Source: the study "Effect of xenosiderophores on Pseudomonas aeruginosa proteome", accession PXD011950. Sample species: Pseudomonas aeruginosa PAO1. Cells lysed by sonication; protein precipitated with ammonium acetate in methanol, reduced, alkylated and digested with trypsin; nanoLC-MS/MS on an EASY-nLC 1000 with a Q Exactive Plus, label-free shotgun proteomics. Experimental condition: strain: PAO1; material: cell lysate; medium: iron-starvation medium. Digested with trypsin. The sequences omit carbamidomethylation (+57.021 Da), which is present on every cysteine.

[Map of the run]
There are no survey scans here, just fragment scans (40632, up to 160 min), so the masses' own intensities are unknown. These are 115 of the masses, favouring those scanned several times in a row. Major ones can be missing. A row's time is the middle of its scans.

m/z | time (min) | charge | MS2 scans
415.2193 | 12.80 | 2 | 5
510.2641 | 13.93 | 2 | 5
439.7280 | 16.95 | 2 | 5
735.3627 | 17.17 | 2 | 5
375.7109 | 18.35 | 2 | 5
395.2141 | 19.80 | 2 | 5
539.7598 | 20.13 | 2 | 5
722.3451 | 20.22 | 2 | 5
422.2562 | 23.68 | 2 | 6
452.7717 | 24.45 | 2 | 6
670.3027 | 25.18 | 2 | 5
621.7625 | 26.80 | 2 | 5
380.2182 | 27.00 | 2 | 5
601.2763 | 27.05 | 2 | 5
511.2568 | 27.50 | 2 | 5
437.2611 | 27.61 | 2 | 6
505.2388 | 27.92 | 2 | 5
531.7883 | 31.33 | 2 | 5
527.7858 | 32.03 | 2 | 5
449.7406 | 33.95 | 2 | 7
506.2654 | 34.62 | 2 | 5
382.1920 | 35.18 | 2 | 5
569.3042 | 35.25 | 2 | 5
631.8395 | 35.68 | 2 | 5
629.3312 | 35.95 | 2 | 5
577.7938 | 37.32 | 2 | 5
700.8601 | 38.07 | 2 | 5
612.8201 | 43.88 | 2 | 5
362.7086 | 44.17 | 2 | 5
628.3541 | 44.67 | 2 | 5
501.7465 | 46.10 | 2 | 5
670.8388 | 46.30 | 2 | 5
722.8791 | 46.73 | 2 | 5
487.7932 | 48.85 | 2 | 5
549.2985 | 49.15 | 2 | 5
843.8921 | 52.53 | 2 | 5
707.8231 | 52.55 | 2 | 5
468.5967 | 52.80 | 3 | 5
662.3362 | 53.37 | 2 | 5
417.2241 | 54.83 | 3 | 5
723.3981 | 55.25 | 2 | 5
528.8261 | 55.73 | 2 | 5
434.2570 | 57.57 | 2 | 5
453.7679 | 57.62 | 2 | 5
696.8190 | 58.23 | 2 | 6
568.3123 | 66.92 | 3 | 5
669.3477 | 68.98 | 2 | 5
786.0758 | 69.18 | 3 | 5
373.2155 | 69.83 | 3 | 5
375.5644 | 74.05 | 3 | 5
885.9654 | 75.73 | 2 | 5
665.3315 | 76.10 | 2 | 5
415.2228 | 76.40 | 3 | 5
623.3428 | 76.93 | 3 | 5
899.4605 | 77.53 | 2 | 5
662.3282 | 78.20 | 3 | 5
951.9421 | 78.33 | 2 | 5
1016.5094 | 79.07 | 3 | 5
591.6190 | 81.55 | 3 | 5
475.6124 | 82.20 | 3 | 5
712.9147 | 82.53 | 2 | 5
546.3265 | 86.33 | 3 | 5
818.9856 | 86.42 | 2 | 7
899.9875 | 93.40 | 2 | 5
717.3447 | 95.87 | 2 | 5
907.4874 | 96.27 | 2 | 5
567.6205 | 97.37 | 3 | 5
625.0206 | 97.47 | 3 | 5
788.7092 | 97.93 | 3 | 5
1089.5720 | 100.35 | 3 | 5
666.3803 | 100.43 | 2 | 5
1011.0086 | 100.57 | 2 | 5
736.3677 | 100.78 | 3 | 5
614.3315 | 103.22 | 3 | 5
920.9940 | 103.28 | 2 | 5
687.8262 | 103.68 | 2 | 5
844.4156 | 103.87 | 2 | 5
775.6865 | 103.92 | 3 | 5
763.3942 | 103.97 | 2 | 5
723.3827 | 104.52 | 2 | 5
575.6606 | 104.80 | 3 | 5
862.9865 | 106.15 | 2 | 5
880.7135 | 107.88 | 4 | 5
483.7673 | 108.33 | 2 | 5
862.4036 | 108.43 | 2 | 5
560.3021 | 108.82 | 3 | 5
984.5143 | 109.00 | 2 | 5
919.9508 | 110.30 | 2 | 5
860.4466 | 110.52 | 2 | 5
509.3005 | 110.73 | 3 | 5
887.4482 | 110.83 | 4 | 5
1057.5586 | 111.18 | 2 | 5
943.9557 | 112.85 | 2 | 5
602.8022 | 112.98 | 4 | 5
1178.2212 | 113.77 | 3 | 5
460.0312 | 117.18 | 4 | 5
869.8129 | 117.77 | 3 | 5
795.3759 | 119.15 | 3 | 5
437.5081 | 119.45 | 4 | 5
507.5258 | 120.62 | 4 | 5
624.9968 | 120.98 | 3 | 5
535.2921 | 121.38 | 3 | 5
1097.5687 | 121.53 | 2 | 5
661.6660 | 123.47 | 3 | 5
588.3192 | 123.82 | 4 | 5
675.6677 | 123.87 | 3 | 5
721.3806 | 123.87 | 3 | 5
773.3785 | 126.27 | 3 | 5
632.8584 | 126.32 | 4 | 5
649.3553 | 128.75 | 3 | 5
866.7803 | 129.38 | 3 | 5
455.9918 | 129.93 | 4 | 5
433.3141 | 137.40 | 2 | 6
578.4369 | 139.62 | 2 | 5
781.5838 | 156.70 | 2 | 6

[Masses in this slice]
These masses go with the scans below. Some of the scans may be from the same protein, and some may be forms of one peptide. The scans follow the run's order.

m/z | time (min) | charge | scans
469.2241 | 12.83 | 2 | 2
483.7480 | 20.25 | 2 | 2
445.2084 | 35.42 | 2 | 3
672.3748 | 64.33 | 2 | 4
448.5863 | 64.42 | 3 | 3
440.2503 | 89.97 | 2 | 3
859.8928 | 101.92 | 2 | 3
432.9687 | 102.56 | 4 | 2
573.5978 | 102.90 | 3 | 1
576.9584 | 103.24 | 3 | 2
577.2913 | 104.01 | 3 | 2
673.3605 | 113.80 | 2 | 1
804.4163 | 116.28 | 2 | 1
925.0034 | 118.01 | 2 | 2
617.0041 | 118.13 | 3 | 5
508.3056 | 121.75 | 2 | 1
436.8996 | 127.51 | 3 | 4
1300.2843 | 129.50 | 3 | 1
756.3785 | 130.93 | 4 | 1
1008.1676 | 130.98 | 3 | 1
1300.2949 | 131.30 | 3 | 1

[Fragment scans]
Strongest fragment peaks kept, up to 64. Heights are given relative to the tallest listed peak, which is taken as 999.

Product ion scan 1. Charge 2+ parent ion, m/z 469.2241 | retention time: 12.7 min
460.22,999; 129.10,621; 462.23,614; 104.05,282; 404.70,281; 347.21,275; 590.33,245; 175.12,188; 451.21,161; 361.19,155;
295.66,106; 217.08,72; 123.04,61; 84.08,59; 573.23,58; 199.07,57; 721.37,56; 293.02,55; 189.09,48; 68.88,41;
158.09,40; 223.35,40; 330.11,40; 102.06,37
Assignment: ESMKDTAR
Assignment confidence: confident, 99%
Close rivals: -
Matched peaks: 175.12 = y1, 347.21 = y3, 462.23 = y4, 590.33 = y5, 295.66 = y5^2+, 721.37 = y6, 361.19 = y6^2+, 404.70 = y7^2+, 217.08 = b2, 158.09 = y1-NH3, 199.07 = b2-H2O, 330.11 = b3-H2O, 573.23 = b5-H2O, 102.06 = a1, 189.09 = a2, 460.22 = precursor-H2O^2+, 84.08 = immonium K-NH3, 104.05 = immonium M

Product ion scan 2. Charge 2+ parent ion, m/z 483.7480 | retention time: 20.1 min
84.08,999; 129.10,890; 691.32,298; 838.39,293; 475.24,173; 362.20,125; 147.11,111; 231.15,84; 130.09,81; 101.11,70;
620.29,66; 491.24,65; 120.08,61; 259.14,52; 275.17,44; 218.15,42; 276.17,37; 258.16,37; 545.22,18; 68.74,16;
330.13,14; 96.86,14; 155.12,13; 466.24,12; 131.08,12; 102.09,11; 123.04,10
Assignment: KFAEESGAK
Assignment confidence: confident, 99%
Close rivals: -
Matched peaks: 147.11 = y1, 218.15 = y2, 275.17 = y3, 362.20 = y4, 491.24 = y5, 620.29 = y6, 691.32 = y7, 838.39 = y8, 276.17 = b2, 129.10 = y1-H2O, 130.09 = y1-NH3, 258.16 = b2-H2O, 259.14 = b2-NH3, 101.11 = a1, 475.24 = precursor-NH3^2+, 330.13 = internal AEE, 84.08 = immonium K-NH3, 120.08 = immonium F

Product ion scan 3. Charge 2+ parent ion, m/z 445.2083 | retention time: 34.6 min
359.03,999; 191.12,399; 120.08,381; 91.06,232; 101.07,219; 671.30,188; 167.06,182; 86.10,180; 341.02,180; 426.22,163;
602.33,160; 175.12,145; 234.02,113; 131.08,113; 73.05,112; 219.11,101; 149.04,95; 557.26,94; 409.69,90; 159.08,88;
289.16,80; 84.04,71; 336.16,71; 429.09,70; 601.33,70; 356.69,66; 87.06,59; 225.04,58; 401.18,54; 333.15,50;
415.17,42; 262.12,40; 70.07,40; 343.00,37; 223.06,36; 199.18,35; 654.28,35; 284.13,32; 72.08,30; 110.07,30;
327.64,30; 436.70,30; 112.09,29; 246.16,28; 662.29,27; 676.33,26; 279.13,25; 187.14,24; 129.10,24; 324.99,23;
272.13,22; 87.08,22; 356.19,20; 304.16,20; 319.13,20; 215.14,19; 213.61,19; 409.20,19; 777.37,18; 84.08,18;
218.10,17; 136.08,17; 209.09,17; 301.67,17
Assignment: AFNMHNR
Assignment confidence: confident, 99%
Close rivals: -
Matched peaks: 175.12 = y1, 289.16 = y2, 426.22 = y3, 557.26 = y4, 279.13 = y4^2+, 671.30 = y5, 336.16 = y5^2+, 409.69 = y6^2+, 219.11 = b2, 333.15 = b3, 272.13 = y2-NH3, 409.20 = y3-NH3, 654.28 = y5-NH3, 327.64 = y5-NH3^2+, 401.18 = y6-NH3^2+, 191.12 = a2, 436.70 = precursor-NH3^2+, 87.06 = immonium N, 110.07 = immonium H, 112.09 = immonium R-NH3, 120.08 = immonium F

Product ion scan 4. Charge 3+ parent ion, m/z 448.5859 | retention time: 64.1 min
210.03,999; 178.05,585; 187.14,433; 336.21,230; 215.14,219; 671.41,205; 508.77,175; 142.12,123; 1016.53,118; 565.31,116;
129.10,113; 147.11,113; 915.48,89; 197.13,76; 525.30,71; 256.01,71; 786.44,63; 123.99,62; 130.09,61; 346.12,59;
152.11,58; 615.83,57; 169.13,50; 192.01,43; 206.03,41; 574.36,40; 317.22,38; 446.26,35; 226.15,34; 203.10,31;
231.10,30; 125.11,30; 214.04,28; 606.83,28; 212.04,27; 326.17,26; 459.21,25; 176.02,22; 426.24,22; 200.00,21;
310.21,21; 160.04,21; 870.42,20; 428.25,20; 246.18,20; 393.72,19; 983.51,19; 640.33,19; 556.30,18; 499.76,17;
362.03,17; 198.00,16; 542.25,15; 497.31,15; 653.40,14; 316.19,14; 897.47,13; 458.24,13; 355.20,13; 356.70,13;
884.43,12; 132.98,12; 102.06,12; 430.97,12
Assignment: LTLTEDPKEAVK
Assignment confidence: confident, 99%
Close rivals: -
Matched peaks: 147.11 = y1, 246.18 = y2, 317.22 = y3, 446.26 = y4, 574.36 = y5, 671.41 = y6, 336.21 = y6^2+, 786.44 = y7, 393.72 = y7^2+, 915.48 = y8, 458.24 = y8^2+, 1016.53 = y9, 508.77 = y9^2+, 565.31 = y10^2+, 615.83 = y11^2+, 215.14 = b2, 129.10 = y1-H2O, 130.09 = y1-NH3, 428.25 = y4-H2O, 653.40 = y6-H2O, 897.47 = y8-H2O, 499.76 = y9-H2O^2+, 556.30 = y10-H2O^2+, 606.83 = y11-H2O^2+, 197.13 = b2-H2O, 310.21 = b3-H2O, 187.14 = a2, 203.10 = internal TE-CO, 226.15 = internal PK, 231.10 = internal TE, 316.19 = internal TLT, 346.12 = internal TED, 355.20 = internal PKE, 426.24 = internal PKEA, 459.21 = internal LTED, 525.30 = internal PKEAV, 102.06 = immonium E

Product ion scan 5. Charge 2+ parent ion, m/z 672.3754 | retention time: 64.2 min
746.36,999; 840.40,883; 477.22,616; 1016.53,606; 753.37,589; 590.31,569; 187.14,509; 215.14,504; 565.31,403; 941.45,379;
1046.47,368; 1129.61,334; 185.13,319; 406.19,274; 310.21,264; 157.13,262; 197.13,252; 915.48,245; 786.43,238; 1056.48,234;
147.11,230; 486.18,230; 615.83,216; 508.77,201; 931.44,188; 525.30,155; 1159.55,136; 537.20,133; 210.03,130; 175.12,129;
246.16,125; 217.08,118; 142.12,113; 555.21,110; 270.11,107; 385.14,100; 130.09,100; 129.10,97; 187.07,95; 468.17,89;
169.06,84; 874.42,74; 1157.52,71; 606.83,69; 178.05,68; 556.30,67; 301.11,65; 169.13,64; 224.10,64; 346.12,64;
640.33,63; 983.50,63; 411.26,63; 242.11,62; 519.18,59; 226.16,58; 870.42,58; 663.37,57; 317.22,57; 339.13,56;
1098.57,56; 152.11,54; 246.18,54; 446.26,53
Same neutral mass as scan 4, at another charge and at about the same time. Shared peaks include that scan's y3, y4, y7, y8, y9, y9^2+, y10^2+ and y11^2+.
Assignment: LTLTEDPKEAVK
Assignment confidence: confident, 99%
Close rivals: -
Matched peaks: 147.11 = y1, 246.18 = y2, 317.22 = y3, 446.26 = y4, 786.43 = y7, 915.48 = y8, 1016.53 = y9, 508.77 = y9^2+, 1129.61 = y10, 565.31 = y10^2+, 615.83 = y11^2+, 215.14 = b2, 1098.57 = b10, 129.10 = y1-H2O, 130.09 = y1-NH3, 556.30 = y10-H2O^2+, 606.83 = y11-H2O^2+, 197.13 = b2-H2O, 310.21 = b3-H2O, 411.26 = b4-H2O, 187.14 = a2, 663.37 = precursor-H2O^2+, 346.12 = internal TED, 525.30 = internal PKEAV
Further peaks fit a co-eluting peptide: EGTDTSYLACAR, charge 2, m/z 672.30; its peaks: 175.12 = y1, 187.07 = b2, 246.16 = y2, 406.19 = y3, 477.22 = y4, 590.31 = y5, 753.37 = y6, 840.40 = y7, 941.45 = y8, 1056.48 = y9, 1157.52 = y10

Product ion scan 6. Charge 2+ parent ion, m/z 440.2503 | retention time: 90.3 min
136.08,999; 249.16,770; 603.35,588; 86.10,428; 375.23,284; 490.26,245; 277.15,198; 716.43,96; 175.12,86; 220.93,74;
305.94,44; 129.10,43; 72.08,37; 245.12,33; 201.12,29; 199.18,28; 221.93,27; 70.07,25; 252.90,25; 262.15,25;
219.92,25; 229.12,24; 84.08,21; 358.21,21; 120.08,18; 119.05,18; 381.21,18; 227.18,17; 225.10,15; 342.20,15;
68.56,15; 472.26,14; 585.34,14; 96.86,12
Assignment: YLLDLSR
Assignment confidence: confident, 99%
Close rivals: -
Matched peaks: 175.12 = y1, 262.15 = y2, 375.23 = y3, 490.26 = y4, 603.35 = y5, 716.43 = y6, 277.15 = b2, 245.12 = y2-NH3, 358.21 = y3-NH3, 585.34 = y5-H2O, 249.16 = a2, 199.18 = internal LL-CO, 201.12 = internal LS, 227.18 = internal LL, 229.12 = internal LD, 342.20 = internal LLD, 86.10 = immonium L/I, 136.08 = immonium Y

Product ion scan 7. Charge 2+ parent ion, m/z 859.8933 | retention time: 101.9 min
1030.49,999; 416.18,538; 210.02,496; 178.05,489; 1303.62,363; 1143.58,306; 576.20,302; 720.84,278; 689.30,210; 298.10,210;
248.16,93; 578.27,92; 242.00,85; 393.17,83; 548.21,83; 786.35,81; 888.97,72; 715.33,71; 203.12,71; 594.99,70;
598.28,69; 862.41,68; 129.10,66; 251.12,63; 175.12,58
Assignment: FMHCLPAFHNSETK
Assignment confidence: confident, 99%
Close rivals: -
Matched peaks: 248.16 = y2, 578.27 = y5, 715.33 = y6, 862.41 = y7, 1030.49 = y9, 1143.58 = y10, 1303.62 = y11, 720.84 = y12^2+, 416.18 = b3, 576.20 = b4, 689.30 = b5, 786.35 = b6, 129.10 = y1-H2O, 251.12 = a2, 548.21 = a4, 298.10 = internal HC

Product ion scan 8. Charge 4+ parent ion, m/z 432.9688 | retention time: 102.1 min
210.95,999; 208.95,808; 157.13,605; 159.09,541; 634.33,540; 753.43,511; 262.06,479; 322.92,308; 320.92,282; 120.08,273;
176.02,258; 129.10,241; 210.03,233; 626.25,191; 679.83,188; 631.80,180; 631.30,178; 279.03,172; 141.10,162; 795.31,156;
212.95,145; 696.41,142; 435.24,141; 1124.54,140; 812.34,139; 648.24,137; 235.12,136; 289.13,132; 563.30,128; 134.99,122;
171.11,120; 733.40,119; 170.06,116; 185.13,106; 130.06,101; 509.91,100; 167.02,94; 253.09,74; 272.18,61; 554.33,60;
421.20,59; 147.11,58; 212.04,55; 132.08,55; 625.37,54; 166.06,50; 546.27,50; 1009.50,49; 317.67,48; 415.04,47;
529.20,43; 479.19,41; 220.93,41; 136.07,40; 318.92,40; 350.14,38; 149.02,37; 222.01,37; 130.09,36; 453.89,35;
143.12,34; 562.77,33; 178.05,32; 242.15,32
Assignment: ALWPHDEFVAQCKK
Assignment confidence: confident, 99%
Close rivals: -
Matched peaks: 147.11 = y1, 435.24 = y3, 563.30 = y4, 634.33 = y5, 317.67 = y5^2+, 733.40 = y6, 1009.50 = y8, 1124.54 = y9, 562.77 = y9^2+, 631.30 = y10^2+, 421.20 = y10^3+, 679.83 = y11^2+, 185.13 = b2, 129.10 = y1-H2O, 130.09 = y1-NH3, 546.27 = y4-NH3, 157.13 = a2, 350.14 = internal PHD, 479.19 = internal PHDE, 529.20 = internal HDEF, 626.25 = internal PHDEF, 120.08 = immonium F, 159.09 = immonium W, 631.80 = y10^2+ isotope
Further peaks fit a co-eluting peptide: LGAAFLFK, charge 2, m/z 433.76; its peaks: 171.11 = b2, 242.15 = b3, 554.33 = y4, 625.37 = y5, 696.41 = y6, 753.43 = y7

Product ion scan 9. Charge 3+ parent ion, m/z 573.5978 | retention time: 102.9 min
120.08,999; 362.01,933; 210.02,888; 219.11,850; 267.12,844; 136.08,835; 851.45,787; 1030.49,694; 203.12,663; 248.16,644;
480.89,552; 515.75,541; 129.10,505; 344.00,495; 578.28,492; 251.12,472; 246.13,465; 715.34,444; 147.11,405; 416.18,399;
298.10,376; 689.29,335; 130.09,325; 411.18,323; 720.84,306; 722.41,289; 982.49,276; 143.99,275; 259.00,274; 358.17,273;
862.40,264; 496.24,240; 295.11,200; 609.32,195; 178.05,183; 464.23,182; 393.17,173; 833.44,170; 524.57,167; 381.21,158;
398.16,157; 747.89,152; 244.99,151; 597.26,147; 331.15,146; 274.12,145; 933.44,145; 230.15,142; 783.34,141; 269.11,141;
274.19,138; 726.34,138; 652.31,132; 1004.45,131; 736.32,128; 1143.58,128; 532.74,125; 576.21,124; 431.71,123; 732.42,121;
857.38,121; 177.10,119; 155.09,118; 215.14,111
The same neutral mass as scan 7, in a different charge state. The peaks in common include that scan's b5, y2, y5, y6, y7, y9, y10 and y12^2+.
Assignment: FMHCLPAFHNSETK
Assignment confidence: confident, 99%
Close rivals: -
Matched peaks: 147.11 = y1, 248.16 = y2, 464.23 = y4, 578.28 = y5, 715.34 = y6, 358.17 = y6^2+, 862.40 = y7, 431.71 = y7^2+, 933.44 = y8, 1030.49 = y9, 515.75 = y9^2+, 1143.58 = y10, 652.31 = y11^2+, 720.84 = y12^2+, 480.89 = y12^3+, 524.57 = y13^3+, 416.18 = b3, 576.21 = b4, 689.29 = b5, 857.38 = b7, 1004.45 = b8, 736.32 = b12^2+, 129.10 = y1-H2O, 130.09 = y1-NH3, 230.15 = y2-H2O, 398.16 = b3-H2O, 251.12 = a2, 411.18 = internal HCL, 120.08 = immonium F

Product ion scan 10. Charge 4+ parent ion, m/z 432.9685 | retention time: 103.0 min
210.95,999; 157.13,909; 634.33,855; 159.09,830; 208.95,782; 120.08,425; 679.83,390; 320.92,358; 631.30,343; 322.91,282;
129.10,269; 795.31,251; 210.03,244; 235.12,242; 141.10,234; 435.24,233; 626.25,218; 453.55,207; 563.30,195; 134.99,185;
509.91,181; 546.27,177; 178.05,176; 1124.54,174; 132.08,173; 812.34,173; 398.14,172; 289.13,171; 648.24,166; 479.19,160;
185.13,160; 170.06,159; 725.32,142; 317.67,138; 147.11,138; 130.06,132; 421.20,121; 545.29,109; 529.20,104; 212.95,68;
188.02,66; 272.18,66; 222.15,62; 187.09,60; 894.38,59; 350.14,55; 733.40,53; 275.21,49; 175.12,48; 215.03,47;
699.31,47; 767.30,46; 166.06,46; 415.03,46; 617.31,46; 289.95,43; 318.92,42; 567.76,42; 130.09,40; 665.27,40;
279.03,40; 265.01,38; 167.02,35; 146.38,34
The same precursor as scan 8. The peaks in common include that scan's y4, y5, y5^2+, y6, y9, y10^2+, y10^3+ and y11^2+.
Assignment: ALWPHDEFVAQCKK
Assignment confidence: confident, 99%
Close rivals: -
Matched peaks: 147.11 = y1, 275.21 = y2, 435.24 = y3, 563.30 = y4, 634.33 = y5, 317.67 = y5^2+, 733.40 = y6, 1124.54 = y9, 631.30 = y10^2+, 421.20 = y10^3+, 679.83 = y11^2+, 453.55 = y11^3+, 185.13 = b2, 129.10 = y1-H2O, 130.09 = y1-NH3, 545.29 = y4-H2O, 546.27 = y4-NH3, 617.31 = y5-NH3, 157.13 = a2, 235.12 = internal PH, 289.13 = internal CK, 350.14 = internal PHD, 479.19 = internal PHDE, 626.25 = internal PHDEF, 725.32 = internal PHDEFV, 120.08 = immonium F, 159.09 = immonium W

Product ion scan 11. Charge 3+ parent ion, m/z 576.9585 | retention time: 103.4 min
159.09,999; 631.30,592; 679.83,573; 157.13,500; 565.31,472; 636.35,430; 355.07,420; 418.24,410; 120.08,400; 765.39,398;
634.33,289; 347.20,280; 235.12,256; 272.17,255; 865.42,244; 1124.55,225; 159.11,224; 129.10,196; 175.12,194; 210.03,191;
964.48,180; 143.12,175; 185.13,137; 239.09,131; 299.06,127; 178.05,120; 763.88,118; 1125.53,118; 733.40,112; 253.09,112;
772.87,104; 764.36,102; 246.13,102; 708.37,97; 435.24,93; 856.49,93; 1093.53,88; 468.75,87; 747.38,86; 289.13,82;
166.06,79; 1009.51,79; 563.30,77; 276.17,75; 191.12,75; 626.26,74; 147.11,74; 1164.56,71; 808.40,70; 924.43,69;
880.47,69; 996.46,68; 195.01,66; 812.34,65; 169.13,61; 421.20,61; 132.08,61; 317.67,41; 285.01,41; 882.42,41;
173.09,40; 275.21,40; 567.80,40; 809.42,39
The same neutral mass as scan 8, at another charge. Shared peaks include scan 8's y4, y5, y5^2+, y6, y8, y9, y10^2+ and y11^2+.
Assignment: ALWPHDEFVAQCKK
Assignment confidence: confident, 99%
Close rivals: -
Matched peaks: 147.11 = y1, 275.21 = y2, 435.24 = y3, 563.30 = y4, 634.33 = y5, 317.67 = y5^2+, 733.40 = y6, 880.47 = y7, 1009.51 = y8, 1124.55 = y9, 631.30 = y10^2+, 679.83 = y11^2+, 772.87 = y12^2+, 185.13 = b2, 996.46 = b8, 129.10 = y1-H2O, 764.36 = y12-NH3^2+, 157.13 = a2, 235.12 = internal PH, 253.09 = internal HD, 289.13 = internal CK, 421.20 = internal WPH, 626.26 = internal PHDEF, 120.08 = immonium F, 159.09 = immonium W

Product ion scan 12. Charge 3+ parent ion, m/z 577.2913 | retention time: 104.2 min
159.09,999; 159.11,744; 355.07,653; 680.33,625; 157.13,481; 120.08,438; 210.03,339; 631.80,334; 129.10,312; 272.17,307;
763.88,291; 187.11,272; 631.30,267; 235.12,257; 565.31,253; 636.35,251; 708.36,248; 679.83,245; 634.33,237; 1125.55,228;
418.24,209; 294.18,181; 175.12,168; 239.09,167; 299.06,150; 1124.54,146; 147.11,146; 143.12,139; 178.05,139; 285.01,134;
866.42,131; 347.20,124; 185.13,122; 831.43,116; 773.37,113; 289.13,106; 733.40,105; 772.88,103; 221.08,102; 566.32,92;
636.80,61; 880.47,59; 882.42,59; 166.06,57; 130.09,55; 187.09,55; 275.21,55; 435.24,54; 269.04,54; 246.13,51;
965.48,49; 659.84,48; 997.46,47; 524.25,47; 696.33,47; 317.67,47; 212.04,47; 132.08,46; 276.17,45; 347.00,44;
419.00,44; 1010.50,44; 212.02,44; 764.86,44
Assignment: ALWPHDEFVAQCKK as its M+1 isotope
Assignment confidence: confident, 99%
Close rivals: -
Matched peaks: 147.11 = y1, 275.21 = y2, 435.24 = y3, 634.33 = y5, 317.67 = y5^2+, 733.40 = y6, 880.47 = y7, 1124.54 = y9, 631.30 = y10^2+, 679.83 = y11^2+, 772.88 = y12^2+, 185.13 = b2, 129.10 = y1-H2O, 130.09 = y1-NH3, 157.13 = a2, 120.08 = immonium F, 159.09 = immonium W, 631.80 = y10^2+ isotope, 680.33 = y11^2+ isotope, 1125.55 = y9 isotope

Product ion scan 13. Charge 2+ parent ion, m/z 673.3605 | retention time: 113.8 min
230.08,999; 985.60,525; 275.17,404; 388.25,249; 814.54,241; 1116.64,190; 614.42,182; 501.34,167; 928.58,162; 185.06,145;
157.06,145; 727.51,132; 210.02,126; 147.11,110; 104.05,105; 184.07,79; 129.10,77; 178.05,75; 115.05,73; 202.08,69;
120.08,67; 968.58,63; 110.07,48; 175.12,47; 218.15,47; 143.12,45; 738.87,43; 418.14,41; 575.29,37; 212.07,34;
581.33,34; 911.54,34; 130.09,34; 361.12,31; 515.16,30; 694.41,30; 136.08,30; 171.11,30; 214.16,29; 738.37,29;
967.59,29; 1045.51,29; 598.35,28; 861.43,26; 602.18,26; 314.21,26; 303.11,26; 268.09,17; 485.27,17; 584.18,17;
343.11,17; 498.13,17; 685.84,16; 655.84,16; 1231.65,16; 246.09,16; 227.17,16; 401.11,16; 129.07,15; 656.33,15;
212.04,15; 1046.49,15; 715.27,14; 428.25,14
Assignment: NN(deam)MGNSLLLIGAK
Assignment confidence: fairly confident, 95%
Close rivals: -
Matched peaks: 147.11 = y1, 218.15 = y2, 275.17 = y3, 388.25 = y4, 501.34 = y5, 614.42 = y6, 727.51 = y7, 814.54 = y8, 928.58 = y9, 985.60 = y10, 1116.64 = y11, 230.08 = b2, 361.12 = b3, 418.14 = b4, 129.10 = y1-H2O, 130.09 = y1-NH3, 911.54 = y9-NH3, 967.59 = y10-H2O, 968.58 = y10-NH3, 212.07 = b2-H2O, 343.11 = b3-H2O, 401.11 = b4-NH3, 515.16 = b5-NH3, 602.18 = b6-NH3, 715.27 = b7-NH3, 202.08 = a2, 129.07 = internal GA, 143.12 = internal IG-CO, 171.11 = internal IG, 227.17 = internal LL, 303.11 = internal MGN, 314.21 = internal SLL, 428.25 = internal NSLL, 104.05 = immonium M

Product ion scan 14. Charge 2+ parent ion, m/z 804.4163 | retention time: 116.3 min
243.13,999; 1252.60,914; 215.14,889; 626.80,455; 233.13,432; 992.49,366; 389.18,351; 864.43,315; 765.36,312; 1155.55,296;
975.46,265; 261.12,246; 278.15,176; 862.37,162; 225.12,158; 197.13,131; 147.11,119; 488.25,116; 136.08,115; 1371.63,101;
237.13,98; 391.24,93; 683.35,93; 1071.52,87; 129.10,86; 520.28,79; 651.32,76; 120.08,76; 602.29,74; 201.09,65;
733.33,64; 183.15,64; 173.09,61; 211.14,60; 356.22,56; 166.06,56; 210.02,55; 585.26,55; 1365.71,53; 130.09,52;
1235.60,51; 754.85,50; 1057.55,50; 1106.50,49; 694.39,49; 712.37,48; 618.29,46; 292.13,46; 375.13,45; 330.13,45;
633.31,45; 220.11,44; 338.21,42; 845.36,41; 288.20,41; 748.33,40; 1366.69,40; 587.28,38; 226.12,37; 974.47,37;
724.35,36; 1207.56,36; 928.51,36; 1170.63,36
Assignment: ELLPYQVNMEIMK
Assignment confidence: confident, 99%
Close rivals: -
Matched peaks: 147.11 = y1, 278.15 = y2, 391.24 = y3, 651.32 = y5, 765.36 = y6, 864.43 = y7, 992.49 = y8, 1155.55 = y9, 1252.60 = y10, 626.80 = y10^2+, 683.35 = y11^2+, 243.13 = b2, 356.22 = b3, 129.10 = y1-H2O, 130.09 = y1-NH3, 633.31 = y5-H2O, 748.33 = y6-NH3, 975.46 = y8-NH3, 618.29 = y10-NH3^2+, 225.12 = b2-H2O, 338.21 = b3-H2O, 1071.52 = b9-NH3, 215.14 = a2, 183.15 = internal LP-CO, 211.14 = internal LP, 233.13 = internal PY-CO, 261.12 = internal PY, 292.13 = internal YQ, 375.13 = internal NME, 389.18 = internal PYQ, 602.29 = internal PYQVN, 733.33 = internal PYQVNM, 136.08 = immonium Y

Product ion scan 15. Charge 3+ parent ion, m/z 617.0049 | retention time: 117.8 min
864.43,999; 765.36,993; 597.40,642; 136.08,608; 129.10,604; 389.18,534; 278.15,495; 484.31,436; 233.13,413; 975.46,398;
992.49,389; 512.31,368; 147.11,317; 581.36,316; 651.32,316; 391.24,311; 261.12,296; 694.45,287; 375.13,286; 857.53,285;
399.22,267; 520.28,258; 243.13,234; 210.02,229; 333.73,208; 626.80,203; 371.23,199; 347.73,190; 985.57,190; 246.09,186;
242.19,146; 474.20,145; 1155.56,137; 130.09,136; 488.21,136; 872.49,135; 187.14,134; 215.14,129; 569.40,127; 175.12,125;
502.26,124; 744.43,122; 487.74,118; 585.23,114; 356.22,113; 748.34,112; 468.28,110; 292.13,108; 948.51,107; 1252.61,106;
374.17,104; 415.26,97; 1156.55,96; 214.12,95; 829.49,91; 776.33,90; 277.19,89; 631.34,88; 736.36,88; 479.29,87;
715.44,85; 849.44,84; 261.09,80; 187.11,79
Compared with scan 14, this peptide measures about 241.17 Da heavier. The peaks in common include scan 14's y3, y5, y6, y7, y8, y9, y10 and y10^2+. Shifted by that mass: that scan's b2 to 484.31 (b4 here), b3 to 597.40 (b5 here).
Assignment: IKELLPYQVNMEIMK
Assignment confidence: confident, 99%
Close rivals: -
Matched peaks: 147.11 = y1, 278.15 = y2, 391.24 = y3, 520.28 = y4, 651.32 = y5, 765.36 = y6, 864.43 = y7, 992.49 = y8, 1155.56 = y9, 1252.61 = y10, 626.80 = y10^2+, 242.19 = b2, 371.23 = b3, 484.31 = b4, 597.40 = b5, 694.45 = b6, 347.73 = b6^2+, 985.57 = b8, 129.10 = y1-H2O, 130.09 = y1-NH3, 502.26 = y4-H2O, 748.34 = y6-NH3, 975.46 = y8-NH3, 487.74 = y8-H2O^2+, 569.40 = a5, 214.12 = internal VN, 215.14 = internal EL-CO, 233.13 = internal PY-CO, 243.13 = internal EL, 246.09 = internal NM, 261.09 = internal ME, 261.12 = internal PY, 292.13 = internal YQ, 356.22 = internal ELL, 375.13 = internal NME, 389.18 = internal PYQ, 474.20 = internal VNME, 136.08 = immonium Y

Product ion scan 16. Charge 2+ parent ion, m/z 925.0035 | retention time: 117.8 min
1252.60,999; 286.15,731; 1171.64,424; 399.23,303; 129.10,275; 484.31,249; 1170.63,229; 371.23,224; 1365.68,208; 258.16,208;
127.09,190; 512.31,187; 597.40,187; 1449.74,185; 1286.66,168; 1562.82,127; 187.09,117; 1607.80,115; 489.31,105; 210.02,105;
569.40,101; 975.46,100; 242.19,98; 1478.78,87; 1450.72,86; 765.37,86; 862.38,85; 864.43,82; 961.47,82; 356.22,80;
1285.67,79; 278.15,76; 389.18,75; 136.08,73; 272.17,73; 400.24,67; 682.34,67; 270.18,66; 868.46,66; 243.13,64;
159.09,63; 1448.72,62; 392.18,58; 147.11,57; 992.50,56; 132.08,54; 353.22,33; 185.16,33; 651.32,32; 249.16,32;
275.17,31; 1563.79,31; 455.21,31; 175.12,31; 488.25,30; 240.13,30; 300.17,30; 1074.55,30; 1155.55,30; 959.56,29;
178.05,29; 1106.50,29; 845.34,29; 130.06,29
Same neutral mass as scan 15, in a different charge state and at about the same time. The peaks in common include scan 15's y1, y2, y5, y6, y7, y8, y9 and y10.
Assignment: IKELLPYQVNMEIMK
Assignment confidence: confident, 99%
Close rivals: -
Matched peaks: 147.11 = y1, 278.15 = y2, 651.32 = y5, 765.37 = y6, 864.43 = y7, 992.50 = y8, 1155.55 = y9, 1252.60 = y10, 1365.68 = y11, 1478.78 = y12, 1607.80 = y13, 868.46 = y14^2+, 242.19 = b2, 371.23 = b3, 484.31 = b4, 597.40 = b5, 129.10 = y1-H2O, 975.46 = y8-NH3, 353.22 = b3-H2O, 569.40 = a5, 356.22 = internal ELL, 389.18 = internal PYQ, 488.25 = internal PYQV, 136.08 = immonium Y

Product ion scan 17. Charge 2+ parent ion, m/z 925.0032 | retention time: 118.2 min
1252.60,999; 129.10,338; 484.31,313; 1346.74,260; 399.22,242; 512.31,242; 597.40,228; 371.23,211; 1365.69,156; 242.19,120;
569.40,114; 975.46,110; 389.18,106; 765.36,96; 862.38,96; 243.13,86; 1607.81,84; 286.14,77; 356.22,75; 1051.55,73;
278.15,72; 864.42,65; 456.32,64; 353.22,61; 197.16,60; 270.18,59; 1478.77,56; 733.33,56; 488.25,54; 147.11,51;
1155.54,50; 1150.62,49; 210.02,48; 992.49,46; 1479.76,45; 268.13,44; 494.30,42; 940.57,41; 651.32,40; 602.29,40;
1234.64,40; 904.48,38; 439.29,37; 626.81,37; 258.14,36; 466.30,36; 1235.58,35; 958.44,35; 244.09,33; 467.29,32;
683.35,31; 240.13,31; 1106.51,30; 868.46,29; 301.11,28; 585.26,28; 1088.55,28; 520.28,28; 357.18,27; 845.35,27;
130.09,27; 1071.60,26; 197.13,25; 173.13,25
Same precursor as scan 16 and at about the same time. Recurring here: that scan's y7, y8, y9, y10, y11, y12, y13 and y14^2+.
Assignment: IKELLPYQVNMEIMK
Assignment confidence: confident, 99%
Close rivals: -
Matched peaks: 147.11 = y1, 278.15 = y2, 520.28 = y4, 651.32 = y5, 765.36 = y6, 864.42 = y7, 992.49 = y8, 1155.54 = y9, 1252.60 = y10, 626.81 = y10^2+, 1365.69 = y11, 683.35 = y11^2+, 1478.77 = y12, 1607.81 = y13, 868.46 = y14^2+, 242.19 = b2, 371.23 = b3, 484.31 = b4, 597.40 = b5, 129.10 = y1-H2O, 130.09 = y1-NH3, 975.46 = y8-NH3, 1235.58 = y10-NH3, 353.22 = b3-H2O, 466.30 = b4-H2O, 467.29 = b4-NH3, 456.32 = a4, 569.40 = a5, 240.13 = internal KE-H2O, 243.13 = internal EL, 258.14 = internal KE, 356.22 = internal ELL, 389.18 = internal PYQ, 488.25 = internal PYQV, 602.29 = internal PYQVN, 733.33 = internal PYQVNM

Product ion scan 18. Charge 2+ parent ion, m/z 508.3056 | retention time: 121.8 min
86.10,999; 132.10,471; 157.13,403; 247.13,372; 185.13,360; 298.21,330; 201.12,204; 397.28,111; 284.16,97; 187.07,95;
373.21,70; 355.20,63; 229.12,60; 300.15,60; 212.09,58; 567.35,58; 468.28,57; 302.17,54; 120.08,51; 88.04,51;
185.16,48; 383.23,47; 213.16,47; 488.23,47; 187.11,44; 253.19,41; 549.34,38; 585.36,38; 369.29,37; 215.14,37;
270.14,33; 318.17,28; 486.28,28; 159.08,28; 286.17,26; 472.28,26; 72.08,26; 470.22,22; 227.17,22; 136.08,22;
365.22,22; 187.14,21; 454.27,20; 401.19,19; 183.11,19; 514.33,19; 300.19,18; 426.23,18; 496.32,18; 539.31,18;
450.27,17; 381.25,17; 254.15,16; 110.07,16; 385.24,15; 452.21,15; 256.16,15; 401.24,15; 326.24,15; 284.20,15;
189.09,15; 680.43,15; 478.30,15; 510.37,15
Assignment: AILVSTLADI
Assignment confidence: confident, 99%
Close rivals: -
Matched peaks: 132.10 = y1, 247.13 = y2, 318.17 = y3, 185.13 = b2, 298.21 = b3, 397.28 = b4, 585.36 = b6, 229.12 = y2-H2O, 300.15 = y3-H2O, 567.35 = b6-H2O, 680.43 = b7-H2O, 157.13 = a2, 369.29 = a4, 159.08 = internal AD-CO, 185.16 = internal LV-CO, 187.07 = internal AD, 187.11 = internal VS, 187.14 = internal TL-CO, 189.09 = internal ST, 213.16 = internal LV, 215.14 = internal TL, 227.17 = internal IL, 284.16 = internal STL-H2O, 286.17 = internal TLA, 300.19 = internal LVS, 302.17 = internal STL, 326.24 = internal ILV, 373.21 = internal STLA, 401.24 = internal LVST, 72.08 = immonium V, 86.10 = immonium L/I, 88.04 = immonium D

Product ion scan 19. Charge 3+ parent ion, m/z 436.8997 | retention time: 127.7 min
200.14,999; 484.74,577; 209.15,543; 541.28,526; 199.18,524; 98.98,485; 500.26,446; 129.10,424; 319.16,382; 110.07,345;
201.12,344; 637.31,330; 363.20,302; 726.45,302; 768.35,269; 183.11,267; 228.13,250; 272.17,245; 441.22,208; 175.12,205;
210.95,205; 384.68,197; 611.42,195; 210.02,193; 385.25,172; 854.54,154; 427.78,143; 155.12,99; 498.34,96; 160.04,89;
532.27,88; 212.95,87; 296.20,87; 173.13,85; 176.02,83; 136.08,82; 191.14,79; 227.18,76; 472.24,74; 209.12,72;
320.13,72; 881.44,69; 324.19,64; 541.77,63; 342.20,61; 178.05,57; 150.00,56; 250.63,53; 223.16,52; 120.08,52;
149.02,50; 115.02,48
Assignment: NLLSLMHHSTR
Assignment confidence: confident, 99%
Close rivals: -
Matched peaks: 175.12 = y1, 363.20 = y3, 500.26 = y4, 250.63 = y4^2+, 637.31 = y5, 319.16 = y5^2+, 768.35 = y6, 384.68 = y6^2+, 881.44 = y7, 441.22 = y7^2+, 484.74 = y8^2+, 541.28 = y9^2+, 228.13 = b2, 532.27 = y9-H2O^2+, 324.19 = b3-NH3, 200.14 = a2, 173.13 = internal LS-CO, 183.11 = internal LS-H2O, 199.18 = internal LL-CO, 201.12 = internal LS, 227.18 = internal LL, 110.07 = immonium H

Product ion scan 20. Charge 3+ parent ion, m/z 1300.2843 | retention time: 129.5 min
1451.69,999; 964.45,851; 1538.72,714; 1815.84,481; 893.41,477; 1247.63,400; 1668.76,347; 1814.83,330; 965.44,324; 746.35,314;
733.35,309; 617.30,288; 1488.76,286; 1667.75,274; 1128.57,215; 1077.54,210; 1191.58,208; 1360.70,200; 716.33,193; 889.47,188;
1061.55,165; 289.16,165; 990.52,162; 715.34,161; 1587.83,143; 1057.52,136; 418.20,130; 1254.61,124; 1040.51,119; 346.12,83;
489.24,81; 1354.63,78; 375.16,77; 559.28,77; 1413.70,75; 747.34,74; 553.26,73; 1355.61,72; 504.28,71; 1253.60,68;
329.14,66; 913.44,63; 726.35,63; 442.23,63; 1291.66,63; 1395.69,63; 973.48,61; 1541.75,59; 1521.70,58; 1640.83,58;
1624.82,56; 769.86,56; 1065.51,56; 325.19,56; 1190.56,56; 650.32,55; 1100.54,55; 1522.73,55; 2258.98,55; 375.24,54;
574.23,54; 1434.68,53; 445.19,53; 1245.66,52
Assignment: QIAEQYPNLANGIEVTEDVFESPYNIAFEQAENR
Assignment confidence: confident, 99%
Close rivals: -
Matched peaks: 289.16 = y2, 418.20 = y3, 489.24 = y4, 617.30 = y5, 746.35 = y6, 893.41 = y7, 964.45 = y8, 1077.54 = y9, 1191.58 = y10, 1354.63 = y11, 1451.69 = y12, 726.35 = y12^2+, 1538.72 = y13, 769.86 = y13^2+, 1667.75 = y14, 1814.83 = y15, 2258.98 = y19, 442.23 = b4, 733.35 = b6, 1057.52 = b9, 1128.57 = b10, 1541.75 = b14, 1640.83 = b15, 1434.68 = y12-NH3, 1521.70 = y13-NH3, 553.26 = b5-NH3, 715.34 = b6-H2O, 716.33 = b6-NH3, 1040.51 = b9-NH3, 1395.69 = b13-NH3, 325.19 = internal PNL, 329.14 = internal AEQ, 346.12 = internal TED, 375.16 = internal YPN, 445.19 = internal VTED, 559.28 = internal PYNIA, 1668.76 = y14 isotope, 1815.84 = y15 isotope

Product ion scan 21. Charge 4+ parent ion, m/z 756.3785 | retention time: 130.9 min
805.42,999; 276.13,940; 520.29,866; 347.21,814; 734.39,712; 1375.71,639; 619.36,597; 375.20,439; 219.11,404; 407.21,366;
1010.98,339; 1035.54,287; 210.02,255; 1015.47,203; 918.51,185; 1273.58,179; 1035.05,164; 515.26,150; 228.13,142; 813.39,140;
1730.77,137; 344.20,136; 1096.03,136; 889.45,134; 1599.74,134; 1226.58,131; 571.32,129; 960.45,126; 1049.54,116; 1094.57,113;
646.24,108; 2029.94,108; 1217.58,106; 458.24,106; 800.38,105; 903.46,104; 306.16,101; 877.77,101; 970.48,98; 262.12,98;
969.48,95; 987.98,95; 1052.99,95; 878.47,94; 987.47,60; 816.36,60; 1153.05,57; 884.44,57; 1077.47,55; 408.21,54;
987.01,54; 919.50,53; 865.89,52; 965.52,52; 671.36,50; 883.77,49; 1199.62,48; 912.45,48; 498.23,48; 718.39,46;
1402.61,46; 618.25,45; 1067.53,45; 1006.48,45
Assignment: FAGVPVFNGLTDEYHPTQMLADVLTMR
Assignment confidence: confident, 99%
Close rivals: -
Matched peaks: 306.16 = y2, 407.21 = y3, 520.29 = y4, 619.36 = y5, 734.39 = y6, 805.42 = y7, 918.51 = y8, 1049.54 = y9, 1375.71 = y12, 960.45 = y16^2+, 1010.98 = y17^2+, 1067.53 = y18^2+, 1096.03 = y19^2+, 1153.05 = y20^2+, 1226.58 = y21^2+, 219.11 = b2, 276.13 = b3, 375.20 = b4, 571.32 = b6, 718.39 = b7, 889.45 = b9, 987.47 = b18^2+, 1052.99 = b19^2+, 1217.58 = y21-H2O^2+, 347.21 = a4, 228.13 = internal AGV, 262.12 = internal FN, 344.20 = internal PVF, 458.24 = internal PVFN, 515.26 = internal PVFNG

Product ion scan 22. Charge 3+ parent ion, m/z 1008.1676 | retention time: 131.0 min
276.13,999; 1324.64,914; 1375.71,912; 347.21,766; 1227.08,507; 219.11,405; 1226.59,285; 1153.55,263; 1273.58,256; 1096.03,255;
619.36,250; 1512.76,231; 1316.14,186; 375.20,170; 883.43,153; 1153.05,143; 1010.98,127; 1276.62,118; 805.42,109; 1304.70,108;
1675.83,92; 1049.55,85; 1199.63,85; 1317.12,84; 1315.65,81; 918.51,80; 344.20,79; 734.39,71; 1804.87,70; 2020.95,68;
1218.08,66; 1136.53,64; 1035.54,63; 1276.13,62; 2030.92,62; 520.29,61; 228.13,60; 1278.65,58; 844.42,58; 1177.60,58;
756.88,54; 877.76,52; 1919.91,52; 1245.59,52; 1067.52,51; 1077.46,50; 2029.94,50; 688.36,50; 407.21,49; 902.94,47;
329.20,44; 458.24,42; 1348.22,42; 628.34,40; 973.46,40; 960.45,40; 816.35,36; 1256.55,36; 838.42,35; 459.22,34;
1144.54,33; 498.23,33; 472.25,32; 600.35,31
Same neutral mass as scan 21, in a different charge state and at about the same time. Shared peaks include that scan's y9, y12, y16^2+, y17^2+, y18^2+, y19^2+, y20^2+ and y21^2+.
Assignment: FAGVPVFNGLTDEYHPTQMLADVLTMR
Assignment confidence: confident, 99%
Close rivals: -
Matched peaks: 407.21 = y3, 520.29 = y4, 619.36 = y5, 734.39 = y6, 805.42 = y7, 918.51 = y8, 1049.55 = y9, 1177.60 = y10, 1278.65 = y11, 1375.71 = y12, 688.36 = y12^2+, 1512.76 = y13, 756.88 = y13^2+, 1675.83 = y14, 838.42 = y14^2+, 1804.87 = y15, 902.94 = y15^2+, 1919.91 = y16, 960.45 = y16^2+, 2020.95 = y17, 1010.98 = y17^2+, 1067.52 = y18^2+, 1096.03 = y19^2+, 1153.05 = y20^2+, 1226.59 = y21^2+, 1276.13 = y22^2+, 1324.64 = y23^2+, 219.11 = b2, 276.13 = b3, 375.20 = b4, 472.25 = b5, 1144.54 = y20-NH3^2+, 1218.08 = y21-NH3^2+, 1315.65 = y23-H2O^2+, 1316.14 = y23-NH3^2+, 347.21 = a4, 228.13 = internal AGV, 344.20 = internal PVF, 458.24 = internal PVFN, 628.34 = internal PVFNGL, 1153.55 = y20^2+ isotope

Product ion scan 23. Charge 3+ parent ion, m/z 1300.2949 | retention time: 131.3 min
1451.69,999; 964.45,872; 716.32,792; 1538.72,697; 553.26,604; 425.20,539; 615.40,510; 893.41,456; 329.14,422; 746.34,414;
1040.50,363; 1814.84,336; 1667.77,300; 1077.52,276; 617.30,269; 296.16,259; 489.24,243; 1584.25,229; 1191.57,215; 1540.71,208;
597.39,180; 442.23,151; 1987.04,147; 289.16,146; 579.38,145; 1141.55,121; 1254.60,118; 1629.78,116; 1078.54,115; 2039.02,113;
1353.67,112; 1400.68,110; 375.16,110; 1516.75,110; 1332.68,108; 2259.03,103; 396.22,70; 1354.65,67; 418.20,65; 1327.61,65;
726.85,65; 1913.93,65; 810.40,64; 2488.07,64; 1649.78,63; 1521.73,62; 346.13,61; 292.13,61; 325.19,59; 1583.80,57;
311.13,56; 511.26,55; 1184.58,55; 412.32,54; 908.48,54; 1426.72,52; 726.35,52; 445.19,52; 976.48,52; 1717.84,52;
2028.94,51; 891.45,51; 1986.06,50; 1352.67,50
Same precursor as scan 20, but 2 min later. The peaks in common include scan 20's y10, y11, y12, y12^2+, y13, y14, y15 and y19.
Assignment: QIAEQYPNLANGIEVTEDVFESPYNIAFEQAENR
Assignment confidence: fairly confident, 90%
Close rivals: -
Matched peaks: 289.16 = y2, 418.20 = y3, 489.24 = y4, 617.30 = y5, 746.34 = y6, 893.41 = y7, 964.45 = y8, 1077.52 = y9, 1191.57 = y10, 1354.65 = y11, 1451.69 = y12, 726.35 = y12^2+, 1538.72 = y13, 1667.77 = y14, 1814.84 = y15, 2028.94 = y17, 2259.03 = y19, 442.23 = b4, 1649.78 = y14-H2O, 296.16 = b3-NH3, 425.20 = b4-NH3, 553.26 = b5-NH3, 716.32 = b6-NH3, 1040.50 = b9-NH3, 292.13 = internal QY, 311.13 = internal AEQ-H2O, 325.19 = internal PNL, 329.14 = internal AEQ, 346.13 = internal TED, 375.16 = internal YPN, 396.22 = internal PNLA, 445.19 = internal VTED, 726.85 = y12^2+ isotope

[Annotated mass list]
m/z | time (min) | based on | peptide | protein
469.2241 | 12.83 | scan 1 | ESMKDTAR | arcB
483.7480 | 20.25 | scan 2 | KFAEESGAK | arcB
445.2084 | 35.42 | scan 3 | AFNMHNR | arcB
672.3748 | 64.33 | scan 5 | LTLTEDPKEAVK | arcB
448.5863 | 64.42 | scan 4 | LTLTEDPKEAVK | arcB
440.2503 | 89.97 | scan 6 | YLLDLSR | arcB
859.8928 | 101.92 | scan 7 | FMHCLPAFHNSETK | arcB
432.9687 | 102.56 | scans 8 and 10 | ALWPHDEFVAQCKK | arcB
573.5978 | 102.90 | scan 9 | FMHCLPAFHNSETK | arcB
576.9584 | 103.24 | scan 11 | ALWPHDEFVAQCKK | arcB
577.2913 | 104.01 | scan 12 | ALWPHDEFVAQCKK as its M+1 isotope | arcB
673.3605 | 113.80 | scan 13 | NN(deam)MGNSLLLIGAK | arcB
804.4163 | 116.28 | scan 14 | ELLPYQVNMEIMK | arcB
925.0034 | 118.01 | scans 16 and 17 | IKELLPYQVNMEIMK | arcB
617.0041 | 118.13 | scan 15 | IKELLPYQVNMEIMK | arcB
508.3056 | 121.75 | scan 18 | AILVSTLADI | arcB
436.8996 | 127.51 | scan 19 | NLLSLMHHSTR | arcB
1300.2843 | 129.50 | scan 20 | QIAEQYPNLANGIEVTEDVFESPYNIAFEQAENR | arcB
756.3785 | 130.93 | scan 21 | FAGVPVFNGLTDEYHPTQMLADVLTMR | arcB
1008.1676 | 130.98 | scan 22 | FAGVPVFNGLTDEYHPTQMLADVLTMR | arcB
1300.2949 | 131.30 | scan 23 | QIAEQYPNLANGIEVTEDVFESPYNIAFEQAENR | arcB

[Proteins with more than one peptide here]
- Scans 1, 2, 3, 4, 5, 6, 7, 8, 9, 10, 11, 12, 13, 14, 15, 16, 17, 18, 19, 20, 21, 22 and 23: 14 peptides of Ornithine carbamoyltransferase, catabolic (arcB, P08308). These scans cover residues 2-19, 23-29, 89-96, 121-147, 167-179, 191-224, 248-262, 271-284, 288-321 and 327-336 of its 336 residues.